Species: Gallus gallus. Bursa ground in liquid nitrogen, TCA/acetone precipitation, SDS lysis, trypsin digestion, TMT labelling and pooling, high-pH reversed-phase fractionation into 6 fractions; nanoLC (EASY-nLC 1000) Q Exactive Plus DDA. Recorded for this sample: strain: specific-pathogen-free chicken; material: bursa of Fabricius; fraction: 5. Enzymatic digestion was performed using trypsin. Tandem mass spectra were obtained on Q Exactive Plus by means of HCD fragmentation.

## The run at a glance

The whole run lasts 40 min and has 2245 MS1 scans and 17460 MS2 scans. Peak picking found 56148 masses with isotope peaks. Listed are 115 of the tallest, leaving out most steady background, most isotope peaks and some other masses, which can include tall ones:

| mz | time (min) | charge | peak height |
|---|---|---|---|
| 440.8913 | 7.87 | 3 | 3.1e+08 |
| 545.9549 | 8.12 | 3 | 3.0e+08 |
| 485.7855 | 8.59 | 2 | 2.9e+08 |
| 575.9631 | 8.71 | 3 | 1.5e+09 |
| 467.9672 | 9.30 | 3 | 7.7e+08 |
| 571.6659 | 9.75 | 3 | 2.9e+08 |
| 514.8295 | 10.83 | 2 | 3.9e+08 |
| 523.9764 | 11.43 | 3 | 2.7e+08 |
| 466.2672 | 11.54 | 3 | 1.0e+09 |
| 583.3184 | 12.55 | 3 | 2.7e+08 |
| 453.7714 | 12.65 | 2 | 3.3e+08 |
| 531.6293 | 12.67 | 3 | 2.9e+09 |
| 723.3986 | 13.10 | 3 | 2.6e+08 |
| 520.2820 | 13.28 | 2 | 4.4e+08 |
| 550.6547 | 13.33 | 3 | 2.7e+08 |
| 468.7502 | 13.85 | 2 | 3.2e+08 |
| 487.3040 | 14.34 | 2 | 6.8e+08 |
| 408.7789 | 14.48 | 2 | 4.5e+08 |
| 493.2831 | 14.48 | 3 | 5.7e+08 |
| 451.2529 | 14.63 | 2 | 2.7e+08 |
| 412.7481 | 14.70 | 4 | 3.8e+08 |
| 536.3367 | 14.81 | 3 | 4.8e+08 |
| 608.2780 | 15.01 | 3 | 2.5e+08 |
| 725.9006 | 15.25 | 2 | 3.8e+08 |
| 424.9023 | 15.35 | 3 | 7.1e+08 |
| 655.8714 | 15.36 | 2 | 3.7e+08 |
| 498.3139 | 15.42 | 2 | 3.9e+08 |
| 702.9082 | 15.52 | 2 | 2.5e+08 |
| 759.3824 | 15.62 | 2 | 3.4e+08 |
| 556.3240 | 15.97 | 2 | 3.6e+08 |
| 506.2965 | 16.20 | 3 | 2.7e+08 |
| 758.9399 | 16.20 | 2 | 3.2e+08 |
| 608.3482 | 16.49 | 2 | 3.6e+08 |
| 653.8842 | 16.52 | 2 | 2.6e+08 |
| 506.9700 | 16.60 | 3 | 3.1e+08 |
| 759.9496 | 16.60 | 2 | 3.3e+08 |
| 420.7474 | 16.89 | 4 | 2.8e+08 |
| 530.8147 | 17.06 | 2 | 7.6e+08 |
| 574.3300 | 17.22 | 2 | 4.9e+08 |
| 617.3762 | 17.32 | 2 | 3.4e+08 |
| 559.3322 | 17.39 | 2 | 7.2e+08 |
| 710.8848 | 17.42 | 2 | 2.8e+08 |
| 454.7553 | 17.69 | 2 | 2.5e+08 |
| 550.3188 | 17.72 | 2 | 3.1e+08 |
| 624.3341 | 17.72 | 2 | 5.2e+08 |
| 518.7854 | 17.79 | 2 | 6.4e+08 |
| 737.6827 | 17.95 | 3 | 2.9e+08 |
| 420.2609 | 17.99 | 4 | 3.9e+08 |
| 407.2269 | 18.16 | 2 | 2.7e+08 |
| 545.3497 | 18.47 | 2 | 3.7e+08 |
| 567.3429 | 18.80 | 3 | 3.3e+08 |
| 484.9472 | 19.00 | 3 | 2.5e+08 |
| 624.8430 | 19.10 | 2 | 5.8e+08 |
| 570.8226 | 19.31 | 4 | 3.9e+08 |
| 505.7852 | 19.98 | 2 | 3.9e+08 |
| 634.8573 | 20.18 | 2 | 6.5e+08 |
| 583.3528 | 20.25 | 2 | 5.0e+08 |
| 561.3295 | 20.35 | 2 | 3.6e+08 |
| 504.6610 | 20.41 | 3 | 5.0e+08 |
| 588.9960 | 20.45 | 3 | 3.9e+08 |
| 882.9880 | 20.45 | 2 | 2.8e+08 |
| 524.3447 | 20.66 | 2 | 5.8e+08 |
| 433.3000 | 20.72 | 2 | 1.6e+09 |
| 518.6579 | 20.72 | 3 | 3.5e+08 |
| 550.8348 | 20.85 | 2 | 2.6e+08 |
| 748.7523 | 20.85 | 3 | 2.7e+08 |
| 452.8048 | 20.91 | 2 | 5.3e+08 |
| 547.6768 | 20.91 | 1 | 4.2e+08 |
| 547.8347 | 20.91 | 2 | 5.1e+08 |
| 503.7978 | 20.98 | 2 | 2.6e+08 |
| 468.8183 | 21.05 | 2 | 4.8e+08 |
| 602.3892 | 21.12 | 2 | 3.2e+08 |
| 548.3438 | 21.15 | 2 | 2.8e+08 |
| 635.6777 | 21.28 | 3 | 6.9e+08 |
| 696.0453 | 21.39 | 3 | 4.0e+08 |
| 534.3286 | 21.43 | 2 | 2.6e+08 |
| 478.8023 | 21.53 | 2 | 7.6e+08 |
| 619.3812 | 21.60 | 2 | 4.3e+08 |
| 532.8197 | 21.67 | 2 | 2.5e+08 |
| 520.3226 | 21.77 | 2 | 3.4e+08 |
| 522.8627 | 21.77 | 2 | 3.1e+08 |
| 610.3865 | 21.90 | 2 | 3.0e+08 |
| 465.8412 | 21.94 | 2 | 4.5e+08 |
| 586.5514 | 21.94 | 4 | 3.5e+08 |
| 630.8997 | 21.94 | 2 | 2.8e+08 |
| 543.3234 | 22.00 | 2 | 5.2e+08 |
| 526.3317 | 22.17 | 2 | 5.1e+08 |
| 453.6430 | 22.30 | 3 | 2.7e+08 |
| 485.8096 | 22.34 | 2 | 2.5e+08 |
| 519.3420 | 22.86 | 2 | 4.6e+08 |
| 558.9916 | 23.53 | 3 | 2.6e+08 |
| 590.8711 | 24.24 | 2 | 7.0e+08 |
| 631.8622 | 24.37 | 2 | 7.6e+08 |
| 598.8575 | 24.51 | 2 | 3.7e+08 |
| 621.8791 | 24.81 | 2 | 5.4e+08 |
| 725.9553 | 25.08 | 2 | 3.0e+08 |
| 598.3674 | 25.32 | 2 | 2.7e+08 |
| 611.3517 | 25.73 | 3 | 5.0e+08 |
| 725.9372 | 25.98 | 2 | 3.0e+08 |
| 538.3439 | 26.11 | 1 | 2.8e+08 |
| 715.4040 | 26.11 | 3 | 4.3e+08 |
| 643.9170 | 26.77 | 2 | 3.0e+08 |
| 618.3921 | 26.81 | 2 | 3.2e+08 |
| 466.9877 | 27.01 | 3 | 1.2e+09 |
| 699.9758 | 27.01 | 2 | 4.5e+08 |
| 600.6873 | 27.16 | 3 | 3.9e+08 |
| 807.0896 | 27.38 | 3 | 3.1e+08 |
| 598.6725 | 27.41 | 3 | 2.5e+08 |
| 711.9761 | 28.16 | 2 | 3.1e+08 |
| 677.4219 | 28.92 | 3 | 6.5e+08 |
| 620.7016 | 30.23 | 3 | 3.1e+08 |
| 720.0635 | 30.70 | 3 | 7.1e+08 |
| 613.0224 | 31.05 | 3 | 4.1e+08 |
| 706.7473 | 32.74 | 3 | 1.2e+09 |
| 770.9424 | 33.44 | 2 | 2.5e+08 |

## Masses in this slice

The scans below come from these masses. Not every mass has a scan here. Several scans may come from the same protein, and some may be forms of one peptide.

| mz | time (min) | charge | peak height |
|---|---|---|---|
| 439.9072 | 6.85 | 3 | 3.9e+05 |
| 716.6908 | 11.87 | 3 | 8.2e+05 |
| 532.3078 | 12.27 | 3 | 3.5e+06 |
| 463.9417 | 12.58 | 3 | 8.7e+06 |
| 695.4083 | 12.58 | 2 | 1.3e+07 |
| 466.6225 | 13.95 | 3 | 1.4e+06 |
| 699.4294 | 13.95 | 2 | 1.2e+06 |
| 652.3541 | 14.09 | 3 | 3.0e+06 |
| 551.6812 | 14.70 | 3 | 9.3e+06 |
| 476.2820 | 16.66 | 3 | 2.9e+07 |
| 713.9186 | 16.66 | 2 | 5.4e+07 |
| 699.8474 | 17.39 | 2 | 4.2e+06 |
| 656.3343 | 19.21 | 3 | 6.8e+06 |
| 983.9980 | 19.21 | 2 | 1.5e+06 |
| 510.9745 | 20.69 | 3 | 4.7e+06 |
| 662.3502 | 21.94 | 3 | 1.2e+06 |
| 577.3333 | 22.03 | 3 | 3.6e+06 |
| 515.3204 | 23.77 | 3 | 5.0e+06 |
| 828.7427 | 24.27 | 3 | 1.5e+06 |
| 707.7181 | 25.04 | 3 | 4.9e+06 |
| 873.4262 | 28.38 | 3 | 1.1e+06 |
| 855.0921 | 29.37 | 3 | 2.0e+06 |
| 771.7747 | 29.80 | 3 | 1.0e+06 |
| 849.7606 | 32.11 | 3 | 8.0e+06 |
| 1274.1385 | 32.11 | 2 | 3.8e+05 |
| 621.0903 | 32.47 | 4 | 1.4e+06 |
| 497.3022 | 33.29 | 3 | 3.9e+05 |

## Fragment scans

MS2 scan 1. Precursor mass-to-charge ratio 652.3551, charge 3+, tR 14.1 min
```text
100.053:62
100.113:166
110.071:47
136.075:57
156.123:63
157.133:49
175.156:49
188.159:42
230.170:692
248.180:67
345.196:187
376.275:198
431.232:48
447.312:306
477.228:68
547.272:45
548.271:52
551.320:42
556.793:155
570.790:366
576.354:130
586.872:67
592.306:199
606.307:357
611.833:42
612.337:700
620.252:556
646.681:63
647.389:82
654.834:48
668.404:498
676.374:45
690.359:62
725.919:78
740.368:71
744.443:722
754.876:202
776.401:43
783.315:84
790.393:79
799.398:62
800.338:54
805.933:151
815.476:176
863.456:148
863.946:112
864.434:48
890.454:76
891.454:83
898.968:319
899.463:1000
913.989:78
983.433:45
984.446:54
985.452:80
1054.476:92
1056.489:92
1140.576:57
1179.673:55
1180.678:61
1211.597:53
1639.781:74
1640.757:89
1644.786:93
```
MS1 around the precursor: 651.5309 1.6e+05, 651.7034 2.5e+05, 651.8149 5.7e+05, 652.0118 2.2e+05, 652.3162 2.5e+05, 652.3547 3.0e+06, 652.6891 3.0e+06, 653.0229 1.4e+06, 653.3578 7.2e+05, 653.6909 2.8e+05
ID: [+229.1629]-DC[+57.0215]DYK[+229.1629]APAEAK[+229.1629], 99%
Protein: Kininogen 1 (KNG1, A0A8V0YNC4)
Assignments:
* 744.443 = y5
* 230.170 = cleaved tag
* 620.252 = b3
* 668.404 = y8++
* 570.790 = b5++
* 606.307 = b6++
* 447.312 = y2
* 754.876 = b9++
* 376.275 = y1
* 345.196 = b1
* 815.476 = y6
* 805.933 = y10++
* 576.354 = y3
* 783.315 = b4
* 647.389 = y4
* 790.393 = b10++
* 725.919 = y9++
* 477.228 = a2
* 586.872 = y7++
* 646.681 = parent-NH3+++
* 690.359 = b8++
* 136.075 = immonium Y
* 1140.576 = b5
* 654.834 = b7++

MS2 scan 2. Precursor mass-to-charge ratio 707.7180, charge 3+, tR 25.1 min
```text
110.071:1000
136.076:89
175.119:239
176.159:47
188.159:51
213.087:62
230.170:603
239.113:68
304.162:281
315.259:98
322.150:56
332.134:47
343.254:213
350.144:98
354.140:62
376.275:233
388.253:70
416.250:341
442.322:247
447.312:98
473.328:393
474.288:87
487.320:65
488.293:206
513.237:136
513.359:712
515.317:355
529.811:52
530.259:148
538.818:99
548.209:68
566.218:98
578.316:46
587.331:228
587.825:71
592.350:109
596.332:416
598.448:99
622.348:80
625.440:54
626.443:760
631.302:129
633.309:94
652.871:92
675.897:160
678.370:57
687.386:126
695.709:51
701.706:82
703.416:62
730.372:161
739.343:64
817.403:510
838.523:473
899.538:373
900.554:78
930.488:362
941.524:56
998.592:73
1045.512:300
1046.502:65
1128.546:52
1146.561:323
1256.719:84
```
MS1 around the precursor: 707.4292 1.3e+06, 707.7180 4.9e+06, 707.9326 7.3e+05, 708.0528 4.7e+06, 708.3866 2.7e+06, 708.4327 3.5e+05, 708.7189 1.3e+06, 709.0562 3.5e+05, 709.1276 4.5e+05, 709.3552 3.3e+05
ID: [+229.1629]-LVAIPDHTDISVTPEER, 99%
Protein: AMSH-like protease (STAMBPL1, A0A8V0ZLD2)
Assignments:
* 110.071 = immonium H
* 626.443 = b4
* 513.359 = b3
* 230.170 = cleaved tag
* 817.403 = y7
* 838.523 = b6
* 596.332 = b9++
* 930.488 = y8
* 1146.561 = y10
* 1045.512 = y9
* 304.162 = y2
* 442.322 = b2
* 175.119 = y1
* 587.331 = b9-H2O++
* 343.254 = b1
* 488.293 = b7++
* 730.372 = y6
* 530.259 = y4
* 631.302 = y5
* 687.386 = b11-H2O++
* 538.818 = b8++
* 598.448 = a4
* 350.144 = int(PDH)
* 315.259 = a1
* 566.218 = int(PDHTD)
* 633.309 = y11-H2O++
* 652.871 = b10++
* 701.706 = parent-H2O+++
* 239.113 = int(HT)
* 739.343 = y13-H2O++
* 354.140 = int(DHT)
* 213.087 = int(PD)
* 1128.546 = y10-H2O
* 529.811 = b8-H2O++

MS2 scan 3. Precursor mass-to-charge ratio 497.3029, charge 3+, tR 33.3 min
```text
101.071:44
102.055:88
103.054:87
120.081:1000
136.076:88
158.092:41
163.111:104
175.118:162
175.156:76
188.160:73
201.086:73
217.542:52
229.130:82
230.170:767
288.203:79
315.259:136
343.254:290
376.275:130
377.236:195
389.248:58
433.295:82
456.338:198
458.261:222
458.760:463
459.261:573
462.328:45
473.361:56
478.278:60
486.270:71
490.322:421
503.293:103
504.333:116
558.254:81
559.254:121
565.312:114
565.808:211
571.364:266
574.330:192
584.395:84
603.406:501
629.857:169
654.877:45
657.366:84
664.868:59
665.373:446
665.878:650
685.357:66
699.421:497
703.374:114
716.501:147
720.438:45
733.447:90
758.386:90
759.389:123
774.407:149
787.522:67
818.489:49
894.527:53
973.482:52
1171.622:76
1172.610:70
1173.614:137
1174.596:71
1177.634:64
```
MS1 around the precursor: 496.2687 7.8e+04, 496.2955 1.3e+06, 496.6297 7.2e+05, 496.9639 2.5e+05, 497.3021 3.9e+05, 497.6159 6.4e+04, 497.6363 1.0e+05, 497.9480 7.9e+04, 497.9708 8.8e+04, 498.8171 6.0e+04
ID: [+229.1629]-FLLLAEANTLR, 99%
Protein: AMSH-like protease (STAMBPL1, A0A8V0ZLD2)
Assignments:
* 120.081 = immonium F
* 230.170 = cleaved tag
* 603.406 = b3
* 490.322 = b2
* 377.236 = b1
* 574.330 = y5
* 175.118 = y1
* 774.407 = y7
* 716.501 = b4
* 703.374 = y6
* 503.293 = y4
* 102.055 = immonium E
* 288.203 = y2
* 486.270 = y4-NH3
* 787.522 = b5
* 685.357 = y6-H2O
* 389.248 = y3
* 462.328 = a2
* 158.092 = y1-NH3

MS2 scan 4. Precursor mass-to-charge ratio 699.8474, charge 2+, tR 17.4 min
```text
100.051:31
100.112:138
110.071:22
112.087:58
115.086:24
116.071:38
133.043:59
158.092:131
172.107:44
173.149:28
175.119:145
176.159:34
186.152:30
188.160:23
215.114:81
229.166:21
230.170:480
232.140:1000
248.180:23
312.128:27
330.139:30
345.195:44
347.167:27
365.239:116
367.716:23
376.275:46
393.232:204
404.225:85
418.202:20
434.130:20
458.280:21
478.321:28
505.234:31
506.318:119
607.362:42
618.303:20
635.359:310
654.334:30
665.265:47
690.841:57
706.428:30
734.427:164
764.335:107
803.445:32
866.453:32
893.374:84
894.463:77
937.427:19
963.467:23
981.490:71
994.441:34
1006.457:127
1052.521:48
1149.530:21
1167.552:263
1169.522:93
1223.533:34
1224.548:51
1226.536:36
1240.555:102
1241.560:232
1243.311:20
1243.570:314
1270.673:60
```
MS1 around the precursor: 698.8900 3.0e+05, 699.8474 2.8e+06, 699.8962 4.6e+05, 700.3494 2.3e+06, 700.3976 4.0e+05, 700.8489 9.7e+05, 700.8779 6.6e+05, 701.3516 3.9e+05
ID: [+229.1629]-YLEVC[+57.0215]SADGR, 99%
Protein: Alpha-1-syntrophin (SNTA1, A0A8V0ZGJ3)
Assignments:
* 232.140 = y2
* 230.170 = cleaved tag
* 635.359 = b3
* 1167.552 = b8
* 393.232 = b1
* 734.427 = b4
* 175.119 = y1
* 158.092 = y1-NH3
* 1006.457 = y9
* 506.318 = b2
* 365.239 = a1
* 764.335 = y7
* 893.374 = y8
* 215.114 = y2-NH3
* 894.463 = b5
* 981.490 = b6
* 133.043 = immonium C(cam)
* 112.087 = immonium R-NH3
* 690.841 = parent-H2O++
* 1052.521 = b7
* 665.265 = y6
* 607.362 = a3
* 505.234 = y5
* 330.139 = y3-NH3
* 706.428 = a4
* 478.321 = a2
* 347.167 = y3
* 418.202 = y4
* 434.130 = int(C[+57.0215]SAD)

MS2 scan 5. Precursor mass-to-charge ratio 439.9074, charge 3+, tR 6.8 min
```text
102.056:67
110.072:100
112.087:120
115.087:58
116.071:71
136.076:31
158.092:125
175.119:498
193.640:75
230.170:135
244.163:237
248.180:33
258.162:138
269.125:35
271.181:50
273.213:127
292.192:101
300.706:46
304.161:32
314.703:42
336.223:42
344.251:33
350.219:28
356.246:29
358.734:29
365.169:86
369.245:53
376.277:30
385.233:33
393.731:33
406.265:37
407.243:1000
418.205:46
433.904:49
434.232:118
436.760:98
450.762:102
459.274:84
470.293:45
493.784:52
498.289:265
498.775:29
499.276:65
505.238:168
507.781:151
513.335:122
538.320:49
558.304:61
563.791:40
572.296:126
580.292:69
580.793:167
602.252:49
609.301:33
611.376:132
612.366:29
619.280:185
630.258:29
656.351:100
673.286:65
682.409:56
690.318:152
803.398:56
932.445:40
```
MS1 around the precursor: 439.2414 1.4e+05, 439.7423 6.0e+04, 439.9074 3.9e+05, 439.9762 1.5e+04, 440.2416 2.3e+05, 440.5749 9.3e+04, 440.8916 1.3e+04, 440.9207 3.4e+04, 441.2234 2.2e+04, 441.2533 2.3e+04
ID: [+229.1629]-REIANSNER, 99%
Protein: Transcription factor AP-4 (TFAP4, R4GIE6)
Assignments:
* 407.243 = b5++
* 175.119 = y1
* 498.289 = b2-NH3
* 619.280 = y5
* 505.238 = y4
* 690.318 = y6
* 507.781 = b7++
* 258.162 = b2++
* 230.170 = cleaved tag
* 611.376 = b3-NH3
* 572.296 = b8++
* 158.092 = y1-NH3
* 112.087 = immonium R-NH3
* 434.232 = parent-NH3+++
* 450.762 = b6++
* 193.640 = b1++
* 102.056 = immonium E
* 673.286 = y6-NH3
* 682.409 = b4-NH3
* 803.398 = y7
* 602.252 = y5-NH3
* 433.904 = parent-H2O+++
* 418.205 = y3
* 314.703 = b3++
* 563.791 = b8-NH3++
* 932.445 = y8
* 304.161 = y2
* 498.775 = b7-H2O++
* 350.219 = b4++

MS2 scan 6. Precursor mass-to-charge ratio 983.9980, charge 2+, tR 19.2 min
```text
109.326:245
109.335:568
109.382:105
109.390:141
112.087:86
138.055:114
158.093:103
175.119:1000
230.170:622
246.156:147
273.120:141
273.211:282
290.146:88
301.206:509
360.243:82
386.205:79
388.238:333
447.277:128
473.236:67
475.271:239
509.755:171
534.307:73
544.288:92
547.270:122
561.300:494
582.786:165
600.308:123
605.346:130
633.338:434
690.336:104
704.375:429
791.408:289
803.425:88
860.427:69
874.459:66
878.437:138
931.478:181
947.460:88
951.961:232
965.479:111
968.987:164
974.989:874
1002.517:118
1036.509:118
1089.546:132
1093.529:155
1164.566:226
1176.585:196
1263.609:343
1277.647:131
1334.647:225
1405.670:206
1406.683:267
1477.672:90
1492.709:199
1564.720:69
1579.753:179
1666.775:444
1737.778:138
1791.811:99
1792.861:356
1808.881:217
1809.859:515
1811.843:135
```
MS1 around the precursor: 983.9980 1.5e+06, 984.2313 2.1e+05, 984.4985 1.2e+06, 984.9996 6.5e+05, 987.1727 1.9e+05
ID: [+229.1629]-ASSSAASSSAGALEASLDR, 99%
Protein: Regulation of nuclear pre-mRNA domain-containing protein 2 (RPRD2, A0A8V1ADY4)
Assignments:
* 175.119 = y1
* 974.989 = parent-H2O++
* 230.170 = cleaved tag
* 301.206 = b1
* 561.300 = y5
* 1666.775 = y18
* 633.338 = b5
* 704.375 = b6
* 1792.861 = b18
* 1263.609 = y13
* 388.238 = b2
* 791.408 = b7
* 273.211 = a1
* 1406.683 = b14
* 475.271 = b3
* 1164.566 = b12
* 1334.647 = y14
* 1405.670 = y15
* 1492.709 = y16
* 1176.585 = y12
* 931.478 = y9
* 1579.753 = y17
* 1093.529 = b11
* 273.120 = y2-NH3
* 878.437 = b8
* 1089.546 = y11
* 1277.647 = b13
* 605.346 = a5
* 447.277 = a3
* 1002.517 = y10
* 1036.509 = b10
* 965.479 = b9
* 690.336 = y6
* 158.093 = y1-NH3
* 544.288 = b4-H2O
* 803.425 = y7
* 947.460 = b9-H2O
* 290.146 = y2
* 112.087 = immonium R-NH3
* 360.243 = a2
* 386.205 = y3-NH3
* 860.427 = b8-H2O
* 473.236 = y4-NH3
* 874.459 = y8

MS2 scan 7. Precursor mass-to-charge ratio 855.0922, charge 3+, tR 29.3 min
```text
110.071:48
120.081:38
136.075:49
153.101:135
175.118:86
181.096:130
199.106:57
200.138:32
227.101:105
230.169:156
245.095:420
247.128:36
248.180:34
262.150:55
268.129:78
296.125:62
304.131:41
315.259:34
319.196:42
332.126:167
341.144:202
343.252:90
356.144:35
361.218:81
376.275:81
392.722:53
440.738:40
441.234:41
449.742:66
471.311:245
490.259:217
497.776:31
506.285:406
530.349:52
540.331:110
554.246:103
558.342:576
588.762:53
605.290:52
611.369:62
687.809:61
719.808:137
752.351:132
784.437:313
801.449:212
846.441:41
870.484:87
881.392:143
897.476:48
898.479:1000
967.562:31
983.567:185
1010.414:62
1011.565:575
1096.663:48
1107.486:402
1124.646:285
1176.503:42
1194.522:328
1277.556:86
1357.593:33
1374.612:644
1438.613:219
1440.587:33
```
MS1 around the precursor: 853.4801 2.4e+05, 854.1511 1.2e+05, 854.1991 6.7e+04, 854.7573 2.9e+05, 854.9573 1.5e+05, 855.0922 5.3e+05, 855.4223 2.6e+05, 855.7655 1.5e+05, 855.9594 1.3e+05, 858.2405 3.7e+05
ID: [+229.1629]-LQSPENLLPM[+15.9949]SPEEFDEVSR as its M+1 isotope, 90%; [+229.1629]-LQSPENLLP[+15.9949]MSPEEFDEVSR as its M+1 isotope, 5%
Localization is not certain.
Protein: Signal transducer and activator of transcription (STAT1, A0A8V0YP10)
Assignments for the leading candidate:
* 898.479 = b6
* 1374.612 = y12-CH4SO
* 558.342 = b3
* 1011.565 = b7
* 245.095 = int(PM[+15.9949])
* 1107.486 = y9
* 1194.522 = y10
* 784.437 = b5
* 1124.646 = b8
* 471.311 = b2
* 1438.613 = y12
* 490.259 = y4
* 341.144 = int(PEN)
* 983.567 = a7
* 332.126 = int(PM[+15.9949]S)
* 230.169 = cleaved tag
* 881.392 = y7
* 719.808 = y12++
* 752.351 = y6
* 540.331 = b3-H2O
* 227.101 = int(PE)
* 554.246 = y9++
* 343.252 = b1
* 870.484 = a6
* 1277.556 = y11-CH4SO
* 175.118 = y1
* 361.218 = y3
* 687.809 = y12-CH4SO++
* 199.106 = int(PE-CO)
* 262.150 = y2
* 588.762 = y10-H2O++
* 530.349 = a3
* 605.290 = y5
* 1176.503 = y10-H2O
* 120.081 = immonium F
* 356.144 = int(PEE)
* 315.259 = a1

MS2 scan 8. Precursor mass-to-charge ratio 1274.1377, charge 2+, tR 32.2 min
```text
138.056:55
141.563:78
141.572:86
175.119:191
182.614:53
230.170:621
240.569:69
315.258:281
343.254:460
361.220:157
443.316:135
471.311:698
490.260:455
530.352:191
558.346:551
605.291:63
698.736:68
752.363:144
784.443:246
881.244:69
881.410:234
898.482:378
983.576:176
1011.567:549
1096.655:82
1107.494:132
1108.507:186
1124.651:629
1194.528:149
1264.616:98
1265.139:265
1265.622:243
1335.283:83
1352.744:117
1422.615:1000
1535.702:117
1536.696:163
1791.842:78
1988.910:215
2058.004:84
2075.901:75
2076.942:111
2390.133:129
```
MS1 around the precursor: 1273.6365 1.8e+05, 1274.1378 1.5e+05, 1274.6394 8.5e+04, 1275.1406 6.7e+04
ID: [+229.1629]-LQSPENLLPMSPEEFDEVSR as its M+1 isotope, 99%
Protein: Signal transducer and activator of transcription (STAT1, A0A8V0YP10)
Assignments:
* 1422.615 = y12
* 471.311 = b2
* 1124.651 = b8
* 230.170 = cleaved tag
* 558.346 = b3
* 1011.567 = b7
* 343.254 = b1
* 490.260 = y4
* 898.482 = b6
* 315.258 = a1
* 784.443 = b5
* 881.410 = y7
* 1988.910 = y17
* 530.352 = a3
* 175.119 = y1
* 1108.507 = y9 iso1
* 983.576 = a7
* 1536.696 = y13 iso1
* 361.220 = y3
* 1194.528 = y10
* 752.363 = y6
* 443.316 = a2
* 1107.494 = y9
* 1535.702 = y13
* 1352.744 = b10
* 1264.616 = parent-H2O++
* 1096.655 = a8
* 605.291 = y5

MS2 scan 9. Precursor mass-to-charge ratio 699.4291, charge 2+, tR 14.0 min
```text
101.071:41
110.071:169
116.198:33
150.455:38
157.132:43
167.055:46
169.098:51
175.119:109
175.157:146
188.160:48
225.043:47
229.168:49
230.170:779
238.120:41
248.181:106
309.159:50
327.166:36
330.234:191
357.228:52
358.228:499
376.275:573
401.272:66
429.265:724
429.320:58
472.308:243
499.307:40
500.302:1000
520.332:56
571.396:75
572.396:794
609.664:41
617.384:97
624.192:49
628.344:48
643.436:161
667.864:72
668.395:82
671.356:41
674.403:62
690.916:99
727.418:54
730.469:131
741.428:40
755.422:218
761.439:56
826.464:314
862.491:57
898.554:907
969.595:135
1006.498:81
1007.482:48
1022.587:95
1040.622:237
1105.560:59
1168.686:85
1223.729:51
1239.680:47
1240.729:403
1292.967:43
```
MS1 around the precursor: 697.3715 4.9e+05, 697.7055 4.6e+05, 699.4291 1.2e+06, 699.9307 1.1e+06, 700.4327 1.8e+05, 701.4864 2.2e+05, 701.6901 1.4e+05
ID: [+229.1629]-QAAPASAPVK[+229.1629], 99%
Protein: Regulation of nuclear pre-mRNA domain-containing protein 2 (RPRD2, A0A8V1ADY4)
Assignments:
* 500.302 = b3
* 898.554 = y7
* 572.396 = y3
* 230.170 = cleaved tag
* 429.265 = b2
* 376.275 = y1
* 358.228 = b1
* 826.464 = b7
* 472.308 = a3
* 1040.622 = y9
* 755.422 = b6
* 330.234 = a1
* 643.436 = y4
* 969.595 = y8
* 730.469 = y5
* 690.916 = parent-NH3++
* 1022.587 = b9
* 668.395 = b5
* 401.272 = a2
* 357.228 = y5-NH3++
* 169.098 = int(AP)
* 101.071 = immonium Q
* 327.166 = int(APAS)

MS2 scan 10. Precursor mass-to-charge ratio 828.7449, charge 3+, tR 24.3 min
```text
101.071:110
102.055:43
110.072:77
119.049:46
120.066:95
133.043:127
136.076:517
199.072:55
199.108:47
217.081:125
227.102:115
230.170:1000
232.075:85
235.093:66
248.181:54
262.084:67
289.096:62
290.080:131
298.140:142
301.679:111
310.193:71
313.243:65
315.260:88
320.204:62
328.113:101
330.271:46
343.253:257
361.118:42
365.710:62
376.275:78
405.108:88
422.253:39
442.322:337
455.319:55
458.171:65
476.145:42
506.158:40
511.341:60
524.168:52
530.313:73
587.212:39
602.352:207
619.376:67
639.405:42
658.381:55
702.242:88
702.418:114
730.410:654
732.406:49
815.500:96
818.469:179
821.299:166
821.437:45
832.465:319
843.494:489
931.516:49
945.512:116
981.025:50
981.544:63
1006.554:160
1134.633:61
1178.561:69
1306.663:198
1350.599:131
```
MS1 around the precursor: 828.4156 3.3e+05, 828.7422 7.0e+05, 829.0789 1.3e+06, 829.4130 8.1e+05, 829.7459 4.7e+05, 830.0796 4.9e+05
ID: [+229.1629]-LVC[+57.0215]QLYQGDK[+229.1629]PEAC[+57.0215]EDT, 99%
Protein: Gamma-interferon-inducible lysosomal thiol reductase (IFI30, A0A8V1AG08)
Assignments:
* 230.170 = cleaved tag
* 730.410 = b4
* 136.076 = immonium Y
* 843.494 = b5
* 442.322 = b2
* 832.465 = b10++
* 343.253 = b1
* 602.352 = b3
* 1306.663 = b9
* 821.299 = y7
* 1006.554 = b6
* 298.140 = int(PEA)
* 290.080 = int(C[+57.0215]E)
* 1350.599 = y10
* 133.043 = immonium C(cam)
* 217.081 = y2-H2O
* 945.512 = b12++
* 227.102 = int(PE)
* 702.418 = a4
* 101.071 = immonium Q
* 815.500 = a5
* 120.066 = y1
* 315.260 = a1
* 702.242 = int(PEAC[+57.0215]ED)
* 405.108 = int(C[+57.0215]ED)
* 232.075 = int(AC[+57.0215])
* 530.313 = int(GDK[+229.1629])
* 1178.561 = y8
* 262.084 = int(C[+57.0215]E-CO)
* 235.093 = y2
* 458.171 = int(PEAC[+57.0215])
* 289.096 = int(C[+57.0215]Q)
* 455.319 = int(K[+229.1629]P)
* 524.168 = y4
* 981.025 = b13++
* 199.108 = int(PE-CO)
* 102.055 = y1-H2O
* 476.145 = int(AC[+57.0215]ED)
* 361.118 = int(EAC[+57.0215])
* 506.158 = y4-H2O
* 587.212 = int(PEAC[+57.0215]E)

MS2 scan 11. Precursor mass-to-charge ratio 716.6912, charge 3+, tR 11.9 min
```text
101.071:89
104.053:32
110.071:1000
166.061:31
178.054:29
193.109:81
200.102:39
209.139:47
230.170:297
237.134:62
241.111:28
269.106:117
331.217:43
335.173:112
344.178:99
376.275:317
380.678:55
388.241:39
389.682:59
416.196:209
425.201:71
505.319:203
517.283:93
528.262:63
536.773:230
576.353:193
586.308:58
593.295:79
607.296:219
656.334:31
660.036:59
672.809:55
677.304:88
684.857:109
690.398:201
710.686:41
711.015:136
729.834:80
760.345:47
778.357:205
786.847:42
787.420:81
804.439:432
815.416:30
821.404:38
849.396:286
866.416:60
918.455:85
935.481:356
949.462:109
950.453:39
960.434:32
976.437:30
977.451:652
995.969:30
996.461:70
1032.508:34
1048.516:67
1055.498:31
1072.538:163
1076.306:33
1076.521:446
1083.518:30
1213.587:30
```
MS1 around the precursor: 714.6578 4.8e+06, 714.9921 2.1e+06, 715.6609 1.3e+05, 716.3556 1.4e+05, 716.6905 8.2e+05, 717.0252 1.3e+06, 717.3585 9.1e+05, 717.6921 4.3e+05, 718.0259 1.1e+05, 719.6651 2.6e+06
ID: [+229.1629]-TGEC[+57.0215]TAQVHMNNAEK[+229.1629], 99%
Protein: Kininogen 1 (KNG1, A0A8V0YNC4)
Assignments:
* 110.071 = immonium H
* 977.451 = b7
* 1076.521 = b8
* 804.439 = y5
* 935.481 = y6
* 376.275 = y1
* 230.170 = cleaved tag
* 849.396 = b6
* 536.773 = y7++
* 607.296 = b9++
* 778.357 = b5
* 505.319 = y2
* 690.398 = y4
* 576.353 = y3
* 1072.538 = y7
* 711.015 = parent-NH3+++
* 269.106 = int(HM)
* 949.462 = a7
* 517.283 = b3
* 101.071 = immonium Q
* 677.304 = b4
* 918.455 = y6-NH3
* 787.420 = y5-NH3
* 729.834 = b11++
* 528.262 = y7-NH3++
* 237.134 = int(VH)
* 586.308 = y8++
* 672.809 = b10++
* 760.345 = b5-H2O
* 209.139 = int(VH-CO)
* 331.217 = b1
* 786.847 = b12++
* 710.686 = parent-H2O+++
* 388.241 = b2
* 200.102 = int(AQ)
* 821.404 = a6
* 960.434 = b7-NH3
* 104.053 = immonium M
* 1055.498 = y7-NH3
* 1213.587 = b9
* 241.111 = int(HM-CO)

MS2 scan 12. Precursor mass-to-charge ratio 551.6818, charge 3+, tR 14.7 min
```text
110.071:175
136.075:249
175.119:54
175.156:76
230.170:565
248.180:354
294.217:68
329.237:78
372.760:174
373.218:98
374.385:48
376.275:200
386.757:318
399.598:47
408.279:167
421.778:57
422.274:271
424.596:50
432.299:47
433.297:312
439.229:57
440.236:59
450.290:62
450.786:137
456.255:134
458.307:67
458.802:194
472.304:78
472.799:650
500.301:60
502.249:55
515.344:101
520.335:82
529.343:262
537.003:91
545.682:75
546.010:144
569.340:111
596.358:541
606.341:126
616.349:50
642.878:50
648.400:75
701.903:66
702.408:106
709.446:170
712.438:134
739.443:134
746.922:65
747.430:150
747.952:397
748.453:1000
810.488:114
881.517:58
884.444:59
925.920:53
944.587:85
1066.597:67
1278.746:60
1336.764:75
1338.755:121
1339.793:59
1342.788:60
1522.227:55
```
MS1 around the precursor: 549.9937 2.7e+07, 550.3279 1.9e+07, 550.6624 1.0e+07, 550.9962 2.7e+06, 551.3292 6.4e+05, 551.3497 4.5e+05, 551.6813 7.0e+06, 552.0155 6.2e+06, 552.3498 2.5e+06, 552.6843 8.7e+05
ID: [+229.1629]-K[+229.1629]GQATIYGK[+229.1629], 99%
Protein: SWI/SNF related BAF chromatin remodeling complex subunit C1 (SMARCC1, A0A8V1ADU0)
Assignments:
* 472.799 = b5++
* 230.170 = cleaved tag
* 596.358 = y3
* 386.757 = b3++
* 433.297 = y2
* 422.274 = b4++
* 529.343 = b6++
* 136.075 = immonium Y
* 376.275 = y1
* 709.446 = y4
* 546.010 = parent-NH3+++
* 810.488 = y5
* 944.587 = b5
* 520.335 = b6-H2O++
* 545.682 = parent-H2O+++
* 294.217 = b1++
* 1066.597 = y8
* 881.517 = y6

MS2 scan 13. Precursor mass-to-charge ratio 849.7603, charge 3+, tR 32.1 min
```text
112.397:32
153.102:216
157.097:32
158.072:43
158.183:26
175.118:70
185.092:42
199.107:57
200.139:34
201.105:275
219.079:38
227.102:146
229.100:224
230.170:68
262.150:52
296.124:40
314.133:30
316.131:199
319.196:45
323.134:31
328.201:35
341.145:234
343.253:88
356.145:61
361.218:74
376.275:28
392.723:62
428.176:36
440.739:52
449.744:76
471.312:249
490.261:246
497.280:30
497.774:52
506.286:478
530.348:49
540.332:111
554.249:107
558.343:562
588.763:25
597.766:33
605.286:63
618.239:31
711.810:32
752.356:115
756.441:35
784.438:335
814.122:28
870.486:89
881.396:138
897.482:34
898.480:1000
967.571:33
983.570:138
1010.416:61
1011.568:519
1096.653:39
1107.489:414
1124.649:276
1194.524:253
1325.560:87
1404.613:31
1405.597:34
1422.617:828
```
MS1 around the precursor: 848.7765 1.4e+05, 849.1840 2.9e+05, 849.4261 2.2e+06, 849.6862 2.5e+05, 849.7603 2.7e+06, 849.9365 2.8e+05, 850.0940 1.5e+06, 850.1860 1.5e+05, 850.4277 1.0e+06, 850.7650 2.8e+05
ID: [+229.1629]-LQSPENLLPMSPEEFDEVSR as its M+1 isotope, 99%
Protein: Signal transducer and activator of transcription (STAT1, A0A8V0YP10)
Assignments:
* 898.480 = b6
* 1422.617 = y12
* 558.343 = b3
* 1011.568 = b7
* 1107.489 = y9
* 784.438 = b5
* 1124.649 = b8
* 201.105 = int(PM-CO)
* 1194.524 = y10
* 471.312 = b2
* 490.261 = y4
* 341.145 = int(PEN)
* 229.100 = int(PM)
* 316.131 = int(PMS)
* 227.102 = int(PE)
* 983.570 = a7
* 881.396 = y7
* 752.356 = y6
* 540.332 = b3-H2O
* 554.249 = y9++
* 870.486 = a6
* 343.253 = b1
* 1325.560 = y11
* 361.218 = y3
* 175.118 = y1
* 230.170 = cleaved tag
* 605.286 = y5
* 356.145 = int(PEE)
* 199.107 = int(PE-CO)
* 262.150 = y2
* 530.348 = a3
* 185.092 = int(SP)
* 296.124 = int(SPE-H2O)
* 1096.653 = a8
* 219.079 = int(MS)
* 428.176 = int(SPEN)
* 756.441 = a5
* 1405.597 = y12-NH3
* 597.766 = y10++
* 157.097 = int(SP-CO)
* 711.810 = y12++
* 323.134 = int(PEN-H2O)
* 1404.613 = y12-H2O
* 618.239 = int(PEEFD)
* 314.133 = int(SPE)
* 588.763 = y10-H2O++

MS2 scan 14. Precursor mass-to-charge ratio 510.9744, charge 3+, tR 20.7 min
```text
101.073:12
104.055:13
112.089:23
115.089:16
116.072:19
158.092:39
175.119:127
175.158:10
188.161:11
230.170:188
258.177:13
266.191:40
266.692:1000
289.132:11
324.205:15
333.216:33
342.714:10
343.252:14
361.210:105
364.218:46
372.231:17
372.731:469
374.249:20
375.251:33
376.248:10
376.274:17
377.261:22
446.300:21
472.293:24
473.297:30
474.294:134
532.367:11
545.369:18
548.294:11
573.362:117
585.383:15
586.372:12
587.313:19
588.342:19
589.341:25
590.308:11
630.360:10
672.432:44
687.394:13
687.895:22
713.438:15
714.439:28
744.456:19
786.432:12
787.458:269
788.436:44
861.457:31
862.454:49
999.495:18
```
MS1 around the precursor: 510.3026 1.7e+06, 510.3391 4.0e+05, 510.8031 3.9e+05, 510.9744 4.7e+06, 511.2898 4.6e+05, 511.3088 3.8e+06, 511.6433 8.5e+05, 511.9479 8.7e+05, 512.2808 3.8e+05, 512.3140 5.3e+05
ID: [+229.1629]-MLVVDPDK[+229.1629]R, 99%
Protein: Mitogen-activated protein kinase 9 (MAPK9, P79996)
Assignments:
* 266.692 = y2++
* 372.731 = y4++
* 787.458 = b5
* 230.170 = cleaved tag
* 474.294 = b2
* 175.119 = y1
* 573.362 = b3
* 361.210 = b1
* 364.218 = y4-NH3++
* 672.432 = b4
* 158.092 = y1-NH3
* 333.216 = a1
* 446.300 = a2
* 744.456 = y4
* 545.369 = a3
* 324.205 = y3++
* 258.177 = y2-NH3++
* 104.055 = immonium M

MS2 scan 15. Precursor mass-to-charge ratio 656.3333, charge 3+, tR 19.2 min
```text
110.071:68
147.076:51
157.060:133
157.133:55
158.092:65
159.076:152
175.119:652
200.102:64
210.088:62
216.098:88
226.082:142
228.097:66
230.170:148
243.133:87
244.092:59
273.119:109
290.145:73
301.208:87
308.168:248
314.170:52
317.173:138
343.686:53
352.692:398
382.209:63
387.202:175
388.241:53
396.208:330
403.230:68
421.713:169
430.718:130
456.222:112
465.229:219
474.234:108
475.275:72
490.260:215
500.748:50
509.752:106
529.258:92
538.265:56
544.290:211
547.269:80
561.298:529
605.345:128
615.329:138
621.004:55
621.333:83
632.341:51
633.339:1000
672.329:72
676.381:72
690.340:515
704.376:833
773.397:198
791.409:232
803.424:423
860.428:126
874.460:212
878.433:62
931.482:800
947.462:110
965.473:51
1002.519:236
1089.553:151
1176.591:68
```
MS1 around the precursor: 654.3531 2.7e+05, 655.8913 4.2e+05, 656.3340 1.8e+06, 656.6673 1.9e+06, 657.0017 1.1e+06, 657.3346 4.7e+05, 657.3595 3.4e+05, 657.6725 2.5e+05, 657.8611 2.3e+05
The same neutral mass as scan 6, at another charge and at about the same time. The peaks in common include scan 6's y5, y6, y7, y8, y9, y10, y11 and y12.
ID: [+229.1629]-ASSSAASSSAGALEASLDR, 99%
Protein: Regulation of nuclear pre-mRNA domain-containing protein 2 (RPRD2, A0A8V1ADY4)
Assignments:
* 633.339 = b5
* 704.376 = b6
* 931.482 = y9
* 175.119 = y1
* 561.298 = y5
* 690.340 = y6
* 803.424 = y7
* 1002.519 = y10
* 791.409 = b7
* 490.260 = y4
* 874.460 = y8
* 544.290 = b4-H2O
* 773.397 = b7-H2O
* 159.076 = int(SA)
* 1089.553 = y11
* 230.170 = cleaved tag
* 615.329 = b5-H2O
* 605.345 = a5
* 860.428 = b8-H2O
* 947.462 = b9-H2O
* 273.119 = y2-NH3
* 216.098 = int(SAG)
* 301.208 = b1
* 243.133 = int(LE)
* 290.145 = y2
* 672.329 = y6-H2O
* 676.381 = a6
* 475.275 = b3
* 1176.591 = y12
* 403.230 = y3
* 158.092 = y1-NH3
* 200.102 = int(AGA)
* 878.433 = b8
* 388.241 = b2
* 314.170 = int(ALE)
* 965.473 = b9

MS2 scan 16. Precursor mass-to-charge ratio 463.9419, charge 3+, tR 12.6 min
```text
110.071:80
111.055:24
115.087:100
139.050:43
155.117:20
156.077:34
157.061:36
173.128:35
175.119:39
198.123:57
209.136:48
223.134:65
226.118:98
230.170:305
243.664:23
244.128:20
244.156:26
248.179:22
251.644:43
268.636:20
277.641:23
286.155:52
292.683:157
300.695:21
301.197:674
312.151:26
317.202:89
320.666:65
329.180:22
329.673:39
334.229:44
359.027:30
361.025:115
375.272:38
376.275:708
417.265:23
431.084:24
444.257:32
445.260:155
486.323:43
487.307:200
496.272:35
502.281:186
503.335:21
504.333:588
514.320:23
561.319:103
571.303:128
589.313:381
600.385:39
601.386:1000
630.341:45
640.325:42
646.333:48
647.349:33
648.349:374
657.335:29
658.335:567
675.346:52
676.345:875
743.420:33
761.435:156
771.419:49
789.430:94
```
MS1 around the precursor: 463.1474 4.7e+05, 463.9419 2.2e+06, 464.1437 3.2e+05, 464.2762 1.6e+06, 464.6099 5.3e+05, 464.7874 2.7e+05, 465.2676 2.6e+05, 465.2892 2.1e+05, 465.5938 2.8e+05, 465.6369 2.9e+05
ID: [+229.1629]-SQGSSIPQK[+229.1629], 99%
Protein: Ubiquitin associated protein 2 like (UBAP2L, H9L3J8)
Assignments:
* 601.386 = y3
* 676.345 = b5
* 376.275 = y1
* 301.197 = y3++
* 504.333 = y2
* 658.335 = b5-H2O
* 589.313 = b4
* 648.349 = a5
* 230.170 = cleaved tag
* 487.307 = y2-NH3
* 502.281 = b3
* 292.683 = y3-NH3++
* 761.435 = a6
* 445.260 = b2
* 571.303 = b4-H2O
* 561.319 = a4
* 226.118 = int(PQ)
* 789.430 = b6
* 317.202 = b1
* 198.123 = int(PQ-CO)
* 771.419 = b6-H2O
* 486.323 = y2-H2O
* 244.156 = y2-NH3++
* 417.265 = a2

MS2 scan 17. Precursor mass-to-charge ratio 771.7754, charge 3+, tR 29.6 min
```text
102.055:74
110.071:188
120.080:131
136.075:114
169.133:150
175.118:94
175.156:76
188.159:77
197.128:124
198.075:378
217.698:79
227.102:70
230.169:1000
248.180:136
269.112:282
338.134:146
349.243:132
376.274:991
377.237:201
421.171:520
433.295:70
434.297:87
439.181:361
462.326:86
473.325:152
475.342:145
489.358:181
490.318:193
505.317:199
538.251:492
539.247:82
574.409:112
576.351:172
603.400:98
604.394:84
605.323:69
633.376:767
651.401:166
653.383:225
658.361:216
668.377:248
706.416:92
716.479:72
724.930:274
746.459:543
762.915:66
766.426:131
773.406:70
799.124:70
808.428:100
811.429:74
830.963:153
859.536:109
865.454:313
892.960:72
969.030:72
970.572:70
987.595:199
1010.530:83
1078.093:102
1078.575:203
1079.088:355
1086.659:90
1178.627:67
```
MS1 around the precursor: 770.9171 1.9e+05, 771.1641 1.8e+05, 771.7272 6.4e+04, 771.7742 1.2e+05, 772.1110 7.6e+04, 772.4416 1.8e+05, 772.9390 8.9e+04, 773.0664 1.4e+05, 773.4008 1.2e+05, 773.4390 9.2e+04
ID: [+229.1629]-FLYPDIPK[+229.1629]DN[+0.9840]AFGK[+229.1629], 99%
Protein: Signal transducer and activator of transcription (STAT1, A0A8V0YP10)
Assignments:
* 230.169 = cleaved tag
* 376.274 = y1
* 865.454 = b5
* 724.930 = y9++
* 668.377 = y8++
* 653.383 = b3
* 377.237 = b1
* 490.318 = b2
* 651.401 = y4
* 830.963 = y11++
* 349.243 = a1
* 120.080 = immonium F
* 766.426 = y5
* 136.075 = immonium Y
* 462.326 = a2
* 969.030 = y13++
* 433.295 = y2

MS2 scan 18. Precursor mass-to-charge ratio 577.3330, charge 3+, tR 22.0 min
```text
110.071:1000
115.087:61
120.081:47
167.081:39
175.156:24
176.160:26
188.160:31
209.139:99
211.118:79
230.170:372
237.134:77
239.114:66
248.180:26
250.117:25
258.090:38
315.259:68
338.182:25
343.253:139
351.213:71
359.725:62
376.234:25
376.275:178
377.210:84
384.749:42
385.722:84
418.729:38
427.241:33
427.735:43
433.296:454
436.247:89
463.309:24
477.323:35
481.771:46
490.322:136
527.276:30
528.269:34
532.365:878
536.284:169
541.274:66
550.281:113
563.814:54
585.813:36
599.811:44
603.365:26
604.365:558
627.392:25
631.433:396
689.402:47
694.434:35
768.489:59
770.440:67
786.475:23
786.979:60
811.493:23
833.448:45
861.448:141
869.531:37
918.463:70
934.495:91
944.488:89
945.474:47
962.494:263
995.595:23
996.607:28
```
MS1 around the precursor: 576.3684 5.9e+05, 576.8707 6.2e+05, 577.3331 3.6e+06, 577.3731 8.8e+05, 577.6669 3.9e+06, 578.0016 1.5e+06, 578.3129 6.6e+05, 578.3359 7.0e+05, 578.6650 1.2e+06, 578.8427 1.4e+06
ID: [+229.1629]-LFNPC[+57.0215]THVVGK[+229.1629], 99%
Protein: AMSH-like protease (STAMBPL1, A0A8V0ZLD2)
Assignments:
* 110.071 = immonium H
* 532.365 = y3
* 604.365 = b3
* 433.296 = y2
* 631.433 = y4
* 230.170 = cleaved tag
* 962.494 = b6
* 376.275 = y1
* 861.448 = b5
* 343.253 = b1
* 490.322 = b2
* 550.281 = b7++
* 209.139 = int(HV-CO)
* 934.495 = a6
* 944.488 = b6-H2O
* 211.118 = int(TH-CO)
* 237.134 = int(HV)
* 315.259 = a1
* 239.114 = int(TH)
* 541.274 = b7-H2O++
* 768.489 = y5
* 563.814 = y8++
* 945.474 = b6-NH3
* 120.081 = immonium F
* 833.448 = a5
* 599.811 = b8++
* 384.749 = y5++
* 258.090 = int(PC[+57.0215])
* 869.531 = y6
* 376.234 = y5-NH3++
* 338.182 = int(THV)

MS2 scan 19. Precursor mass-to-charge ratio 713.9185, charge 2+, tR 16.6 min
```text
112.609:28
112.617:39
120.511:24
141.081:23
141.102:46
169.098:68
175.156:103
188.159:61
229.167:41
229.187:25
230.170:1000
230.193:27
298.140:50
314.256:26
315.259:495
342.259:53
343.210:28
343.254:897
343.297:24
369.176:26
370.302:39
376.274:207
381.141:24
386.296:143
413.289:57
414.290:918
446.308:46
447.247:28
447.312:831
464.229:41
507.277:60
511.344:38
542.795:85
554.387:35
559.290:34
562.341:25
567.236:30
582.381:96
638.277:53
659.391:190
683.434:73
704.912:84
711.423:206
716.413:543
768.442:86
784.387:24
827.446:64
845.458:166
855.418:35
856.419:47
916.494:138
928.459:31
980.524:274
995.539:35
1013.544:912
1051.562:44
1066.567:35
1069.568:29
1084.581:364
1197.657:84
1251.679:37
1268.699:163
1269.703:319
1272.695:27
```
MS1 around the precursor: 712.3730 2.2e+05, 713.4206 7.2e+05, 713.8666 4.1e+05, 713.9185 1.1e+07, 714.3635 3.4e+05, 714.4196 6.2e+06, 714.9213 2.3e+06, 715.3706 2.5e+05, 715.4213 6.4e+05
ID: [+229.1629]-IAPAEGPDAK[+229.1629], 99%
Protein: Insulin-like growth factor 2 mRNA-binding protein 3 (IGF2BP3, Q5ZLP8)
Assignments:
* 230.170 = cleaved tag
* 414.290 = b2
* 1013.544 = y8
* 343.254 = b1
* 447.312 = y2
* 716.413 = y5
* 315.259 = a1
* 1084.581 = y9
* 980.524 = b8
* 376.274 = y1
* 711.423 = b5
* 659.391 = y4
* 845.458 = y6
* 386.296 = a2
* 916.494 = y7
* 582.381 = b4
* 768.442 = b6
* 542.795 = y9++
* 704.912 = parent-H2O++
* 169.098 = int(AP)
* 827.446 = y6-H2O
* 507.277 = y8++
* 298.140 = int(PAE)
* 141.102 = int(AP-CO)
* 1051.562 = b9
* 511.344 = b3
* 995.539 = y8-H2O
* 1066.567 = y9-H2O
* 554.387 = a4
* 567.236 = int(PAEGPD)
* 369.176 = int(APAE)
* 562.341 = y3

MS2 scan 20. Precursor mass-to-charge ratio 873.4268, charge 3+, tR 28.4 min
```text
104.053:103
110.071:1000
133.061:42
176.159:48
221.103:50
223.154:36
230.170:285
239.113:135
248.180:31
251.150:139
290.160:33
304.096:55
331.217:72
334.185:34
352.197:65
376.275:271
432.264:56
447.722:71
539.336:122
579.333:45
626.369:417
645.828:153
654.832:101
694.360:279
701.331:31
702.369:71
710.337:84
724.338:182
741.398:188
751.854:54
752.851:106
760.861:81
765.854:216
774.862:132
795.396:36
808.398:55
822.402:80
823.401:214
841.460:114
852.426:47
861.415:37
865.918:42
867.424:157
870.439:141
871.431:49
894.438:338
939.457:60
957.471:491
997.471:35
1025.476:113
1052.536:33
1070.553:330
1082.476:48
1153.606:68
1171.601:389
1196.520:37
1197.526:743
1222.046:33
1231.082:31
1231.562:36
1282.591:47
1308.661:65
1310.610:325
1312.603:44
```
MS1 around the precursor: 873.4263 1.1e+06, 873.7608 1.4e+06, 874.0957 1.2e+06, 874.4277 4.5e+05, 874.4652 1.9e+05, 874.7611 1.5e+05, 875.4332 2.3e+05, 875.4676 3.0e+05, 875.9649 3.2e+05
ID: [+229.1629]-TTFDEAMGDLHTLSEDSYK[+229.1629], 99%
Protein: Stratifin (SFN, A0A8V0YM11)
Assignments:
* 110.071 = immonium H
* 1197.526 = b9
* 957.471 = y6
* 626.369 = y3
* 1171.601 = y8
* 894.438 = b6
* 1070.553 = y7
* 1310.610 = b10
* 230.170 = cleaved tag
* 694.360 = b4
* 376.275 = y1
* 765.854 = b12-H2O++
* 823.401 = b5
* 741.398 = y4
* 724.338 = b11++
* 867.424 = parent-H2O+++
* 645.828 = y9-H2O++
* 870.439 = y5
* 251.150 = int(LH)
* 239.113 = int(HT)
* 774.862 = b12++
* 539.336 = y2
* 1025.476 = b7
* 104.053 = immonium M
* 654.832 = y9++
* 822.402 = b13-H2O++
* 331.217 = b1
* 702.369 = y10-H2O++
* 1308.661 = y9
* 352.197 = int(LHT)
* 432.264 = b2
* 304.096 = int(MGD)
* 221.103 = int(HT-H2O)
* 852.426 = y5-H2O
* 579.333 = b3
* 865.918 = b14-H2O++
* 223.154 = int(LH-CO)
* 334.185 = int(LHT-H2O)
* 1052.536 = y7-H2O

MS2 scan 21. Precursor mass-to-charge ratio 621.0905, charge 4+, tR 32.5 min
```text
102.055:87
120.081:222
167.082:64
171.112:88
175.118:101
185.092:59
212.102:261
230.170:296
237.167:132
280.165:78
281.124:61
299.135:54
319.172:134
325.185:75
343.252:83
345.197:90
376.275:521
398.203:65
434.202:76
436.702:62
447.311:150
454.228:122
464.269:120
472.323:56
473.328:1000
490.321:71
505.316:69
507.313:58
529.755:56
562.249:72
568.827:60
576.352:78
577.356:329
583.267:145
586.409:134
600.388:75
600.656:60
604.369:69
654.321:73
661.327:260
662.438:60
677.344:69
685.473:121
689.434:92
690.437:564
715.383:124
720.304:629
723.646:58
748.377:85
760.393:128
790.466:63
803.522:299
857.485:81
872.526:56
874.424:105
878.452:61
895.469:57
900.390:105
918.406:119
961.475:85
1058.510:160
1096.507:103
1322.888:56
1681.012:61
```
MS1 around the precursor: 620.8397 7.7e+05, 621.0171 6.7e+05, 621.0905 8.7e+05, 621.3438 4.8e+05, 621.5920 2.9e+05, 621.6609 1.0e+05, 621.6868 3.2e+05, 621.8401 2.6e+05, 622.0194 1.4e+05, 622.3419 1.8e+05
ID: [+229.1629]-DMEDPTPVPNIEEVVLPK[+229.1629] as its M+1 isotope, 90%
Protein: SWI/SNF related BAF chromatin remodeling complex subunit C1 (SMARCC1, A0A8V1ADU0)
Assignments:
* 473.328 = y2
* 720.304 = b4
* 376.275 = y1
* 230.170 = cleaved tag
* 583.267 = int(PNIEE)
* 586.409 = y3
* 237.167 = y2++
* 454.228 = int(PNIE)
* 685.473 = y4
* 918.406 = b6
* 900.390 = b6-H2O
* 1096.507 = b8-H2O
* 345.197 = b1
* 102.055 = immonium E
* 325.185 = int(PNI)

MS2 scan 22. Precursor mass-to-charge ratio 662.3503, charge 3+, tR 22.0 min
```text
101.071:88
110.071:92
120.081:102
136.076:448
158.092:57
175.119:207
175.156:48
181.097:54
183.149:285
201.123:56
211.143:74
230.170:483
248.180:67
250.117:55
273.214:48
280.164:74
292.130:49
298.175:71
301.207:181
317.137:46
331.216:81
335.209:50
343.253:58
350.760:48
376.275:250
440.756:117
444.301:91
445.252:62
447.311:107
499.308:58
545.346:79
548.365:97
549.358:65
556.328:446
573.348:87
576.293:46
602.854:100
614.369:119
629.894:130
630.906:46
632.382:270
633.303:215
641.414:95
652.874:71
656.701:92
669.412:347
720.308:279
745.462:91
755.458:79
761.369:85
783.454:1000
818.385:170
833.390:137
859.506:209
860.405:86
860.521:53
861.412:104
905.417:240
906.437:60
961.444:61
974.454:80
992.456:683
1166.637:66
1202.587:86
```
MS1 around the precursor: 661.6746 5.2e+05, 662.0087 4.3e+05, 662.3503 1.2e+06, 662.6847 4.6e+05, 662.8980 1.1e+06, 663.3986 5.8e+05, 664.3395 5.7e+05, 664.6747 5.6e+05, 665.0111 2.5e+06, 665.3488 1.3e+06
ID: [+229.1629]-APTGLNPLSSGQGMQAAR, 99%
Protein: Nuclear receptor coactivator (NCOA1, Q5F393)
Assignments:
* 783.454 = b6
* 992.456 = y10
* 230.170 = cleaved tag
* 556.328 = b4
* 669.412 = b5
* 183.149 = int(PL-CO)
* 905.417 = y9
* 633.303 = y6
* 175.119 = y1
* 301.207 = b1
* 818.385 = y8
* 641.414 = a5
* 101.071 = immonium Q
* 1202.587 = y12
* 761.369 = y7
* 974.454 = y10-H2O
* 755.458 = a6
* 211.143 = int(PL)
* 280.164 = int(PLS-H2O)
* 298.175 = int(PLS)
* 445.252 = y4
* 499.308 = b3
* 158.092 = y1-NH3
* 201.123 = int(LS)
* 273.214 = a1
* 576.293 = y5

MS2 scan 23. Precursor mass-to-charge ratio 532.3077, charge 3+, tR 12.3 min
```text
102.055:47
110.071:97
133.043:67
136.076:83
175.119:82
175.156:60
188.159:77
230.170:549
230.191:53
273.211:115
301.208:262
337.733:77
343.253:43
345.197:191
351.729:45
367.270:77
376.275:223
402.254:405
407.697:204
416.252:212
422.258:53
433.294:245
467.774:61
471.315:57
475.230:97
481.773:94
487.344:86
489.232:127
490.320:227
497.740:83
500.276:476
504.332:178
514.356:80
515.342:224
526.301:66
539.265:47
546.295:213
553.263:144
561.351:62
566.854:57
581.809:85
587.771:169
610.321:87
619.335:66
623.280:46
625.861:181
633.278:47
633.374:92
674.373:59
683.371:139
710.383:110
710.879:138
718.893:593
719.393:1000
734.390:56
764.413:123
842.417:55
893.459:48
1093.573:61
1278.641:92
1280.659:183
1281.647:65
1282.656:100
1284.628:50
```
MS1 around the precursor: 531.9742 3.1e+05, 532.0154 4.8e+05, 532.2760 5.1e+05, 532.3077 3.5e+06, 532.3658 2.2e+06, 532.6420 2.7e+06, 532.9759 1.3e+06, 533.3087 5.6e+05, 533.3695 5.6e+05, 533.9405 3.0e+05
ID: [+229.1629]-DK[+229.1629]EMEAGK[+229.1629], 99%
Protein: SWI/SNF related BAF chromatin remodeling complex subunit C1 (SMARCC1, A0A8V1ADU0)
Assignments:
* 230.170 = cleaved tag
* 433.294 = y2
* 376.275 = y1
* 546.295 = b5++
* 416.252 = b3++
* 345.197 = b1
* 625.861 = y7++
* 504.332 = y3
* 764.413 = y5
* 481.773 = b4++
* 633.374 = y4
* 610.321 = b7++
* 581.809 = b6++
* 526.301 = parent-H2O+++
* 893.459 = y6
* 102.055 = immonium E
* 351.729 = b2++

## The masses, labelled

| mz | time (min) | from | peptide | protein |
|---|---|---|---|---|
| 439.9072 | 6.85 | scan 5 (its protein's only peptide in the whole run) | [+229.1629]-REIANSNER | TFAP4 (rests on one peptide) |
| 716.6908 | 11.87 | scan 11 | [+229.1629]-TGEC[+57.0215]TAQVHMNNAEK[+229.1629] | KNG1 |
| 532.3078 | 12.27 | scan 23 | [+229.1629]-DK[+229.1629]EMEAGK[+229.1629] | SMARCC1 |
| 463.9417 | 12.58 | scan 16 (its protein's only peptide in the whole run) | [+229.1629]-SQGSSIPQK[+229.1629] | UBAP2L (rests on one peptide) |
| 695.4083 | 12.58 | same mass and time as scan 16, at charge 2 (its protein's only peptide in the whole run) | [+229.1629]-SQGSSIPQK[+229.1629] | UBAP2L (rests on one peptide) |
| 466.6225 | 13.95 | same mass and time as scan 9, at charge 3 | [+229.1629]-QAAPASAPVK[+229.1629] | RPRD2 |
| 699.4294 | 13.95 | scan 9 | [+229.1629]-QAAPASAPVK[+229.1629] | RPRD2 |
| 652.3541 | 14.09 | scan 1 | [+229.1629]-DC[+57.0215]DYK[+229.1629]APAEAK[+229.1629] | KNG1 |
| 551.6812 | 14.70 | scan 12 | [+229.1629]-K[+229.1629]GQATIYGK[+229.1629] | SMARCC1 |
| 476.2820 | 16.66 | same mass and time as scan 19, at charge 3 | [+229.1629]-IAPAEGPDAK[+229.1629] | IGF2BP3 |
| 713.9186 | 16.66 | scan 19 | [+229.1629]-IAPAEGPDAK[+229.1629] | IGF2BP3 |
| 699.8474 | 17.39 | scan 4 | [+229.1629]-YLEVC[+57.0215]SADGR | SNTA1 |
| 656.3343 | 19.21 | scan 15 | [+229.1629]-ASSSAASSSAGALEASLDR | RPRD2 |
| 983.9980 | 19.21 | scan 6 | [+229.1629]-ASSSAASSSAGALEASLDR | RPRD2 |
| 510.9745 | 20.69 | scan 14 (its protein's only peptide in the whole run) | [+229.1629]-MLVVDPDK[+229.1629]R | MAPK9 (rests on one peptide) |
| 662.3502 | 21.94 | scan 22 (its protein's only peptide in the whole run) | [+229.1629]-APTGLNPLSSGQGMQAAR | NCOA1 (rests on one peptide) |
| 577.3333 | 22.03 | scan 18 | [+229.1629]-LFNPC[+57.0215]THVVGK[+229.1629] | STAMBPL1 |
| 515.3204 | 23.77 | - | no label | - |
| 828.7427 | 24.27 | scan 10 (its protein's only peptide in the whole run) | [+229.1629]-LVC[+57.0215]QLYQGDK[+229.1629]PEAC[+57.0215]EDT | IFI30 (rests on one peptide) |
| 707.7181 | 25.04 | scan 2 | [+229.1629]-LVAIPDHTDISVTPEER | STAMBPL1 |
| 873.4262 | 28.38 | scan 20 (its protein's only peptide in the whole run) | [+229.1629]-TTFDEAMGDLHTLSEDSYK[+229.1629] | SFN (rests on one peptide) |
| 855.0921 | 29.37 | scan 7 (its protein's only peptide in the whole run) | [+229.1629]-LQSPENLLPM[+15.9949]SPEEFDEVSR as its M+1 isotope (site uncertain) | STAT1 (rests on one peptide) |
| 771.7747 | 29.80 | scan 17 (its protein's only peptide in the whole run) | [+229.1629]-FLYPDIPK[+229.1629]DN[+0.9840]AFGK[+229.1629] | STAT1 (rests on one peptide) |
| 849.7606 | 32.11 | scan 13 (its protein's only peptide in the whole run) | [+229.1629]-LQSPENLLPMSPEEFDEVSR as its M+1 isotope | STAT1 (rests on one peptide) |
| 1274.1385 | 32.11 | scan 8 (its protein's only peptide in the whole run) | [+229.1629]-LQSPENLLPMSPEEFDEVSR as its M+1 isotope | STAT1 (rests on one peptide) |
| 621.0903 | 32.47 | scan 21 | [+229.1629]-DMEDPTPVPNIEEVVLPK[+229.1629] as its M+1 isotope | SMARCC1 |
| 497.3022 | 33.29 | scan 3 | [+229.1629]-FLLLAEANTLR | STAMBPL1 |

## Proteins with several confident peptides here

- Scans 1 and 11: 2 peptides of Kininogen 1 (KNG1, A0A8V0YNC4). These scans cover residues 93-118 of its 600 residues.
- Scans 2, 3 and 18: 3 peptides of AMSH-like protease (STAMBPL1, A0A8V0ZLD2). These scans cover residues 31-47, 296-306 and 433-443 of its 453 residues.
- Scans 6, 9 and 15: 2 peptides of Regulation of nuclear pre-mRNA domain-containing protein 2 (RPRD2, A0A8V1ADY4). These scans cover residues 11-29 and 393-402 of its 1450 residues.
- Scans 7, 8, 13 and 17: 2 peptides of Signal transducer and activator of transcription (STAT1, A0A8V0YP10). These scans cover residues 694-707 and 745-764 of its 781 residues.
- Scans 12, 21 and 23: 3 peptides of SWI/SNF related BAF chromatin remodeling complex subunit C1 (SMARCC1, A0A8V1ADU0). These scans cover residues 350-358, 374-391 and 851-858 of its 1102 residues.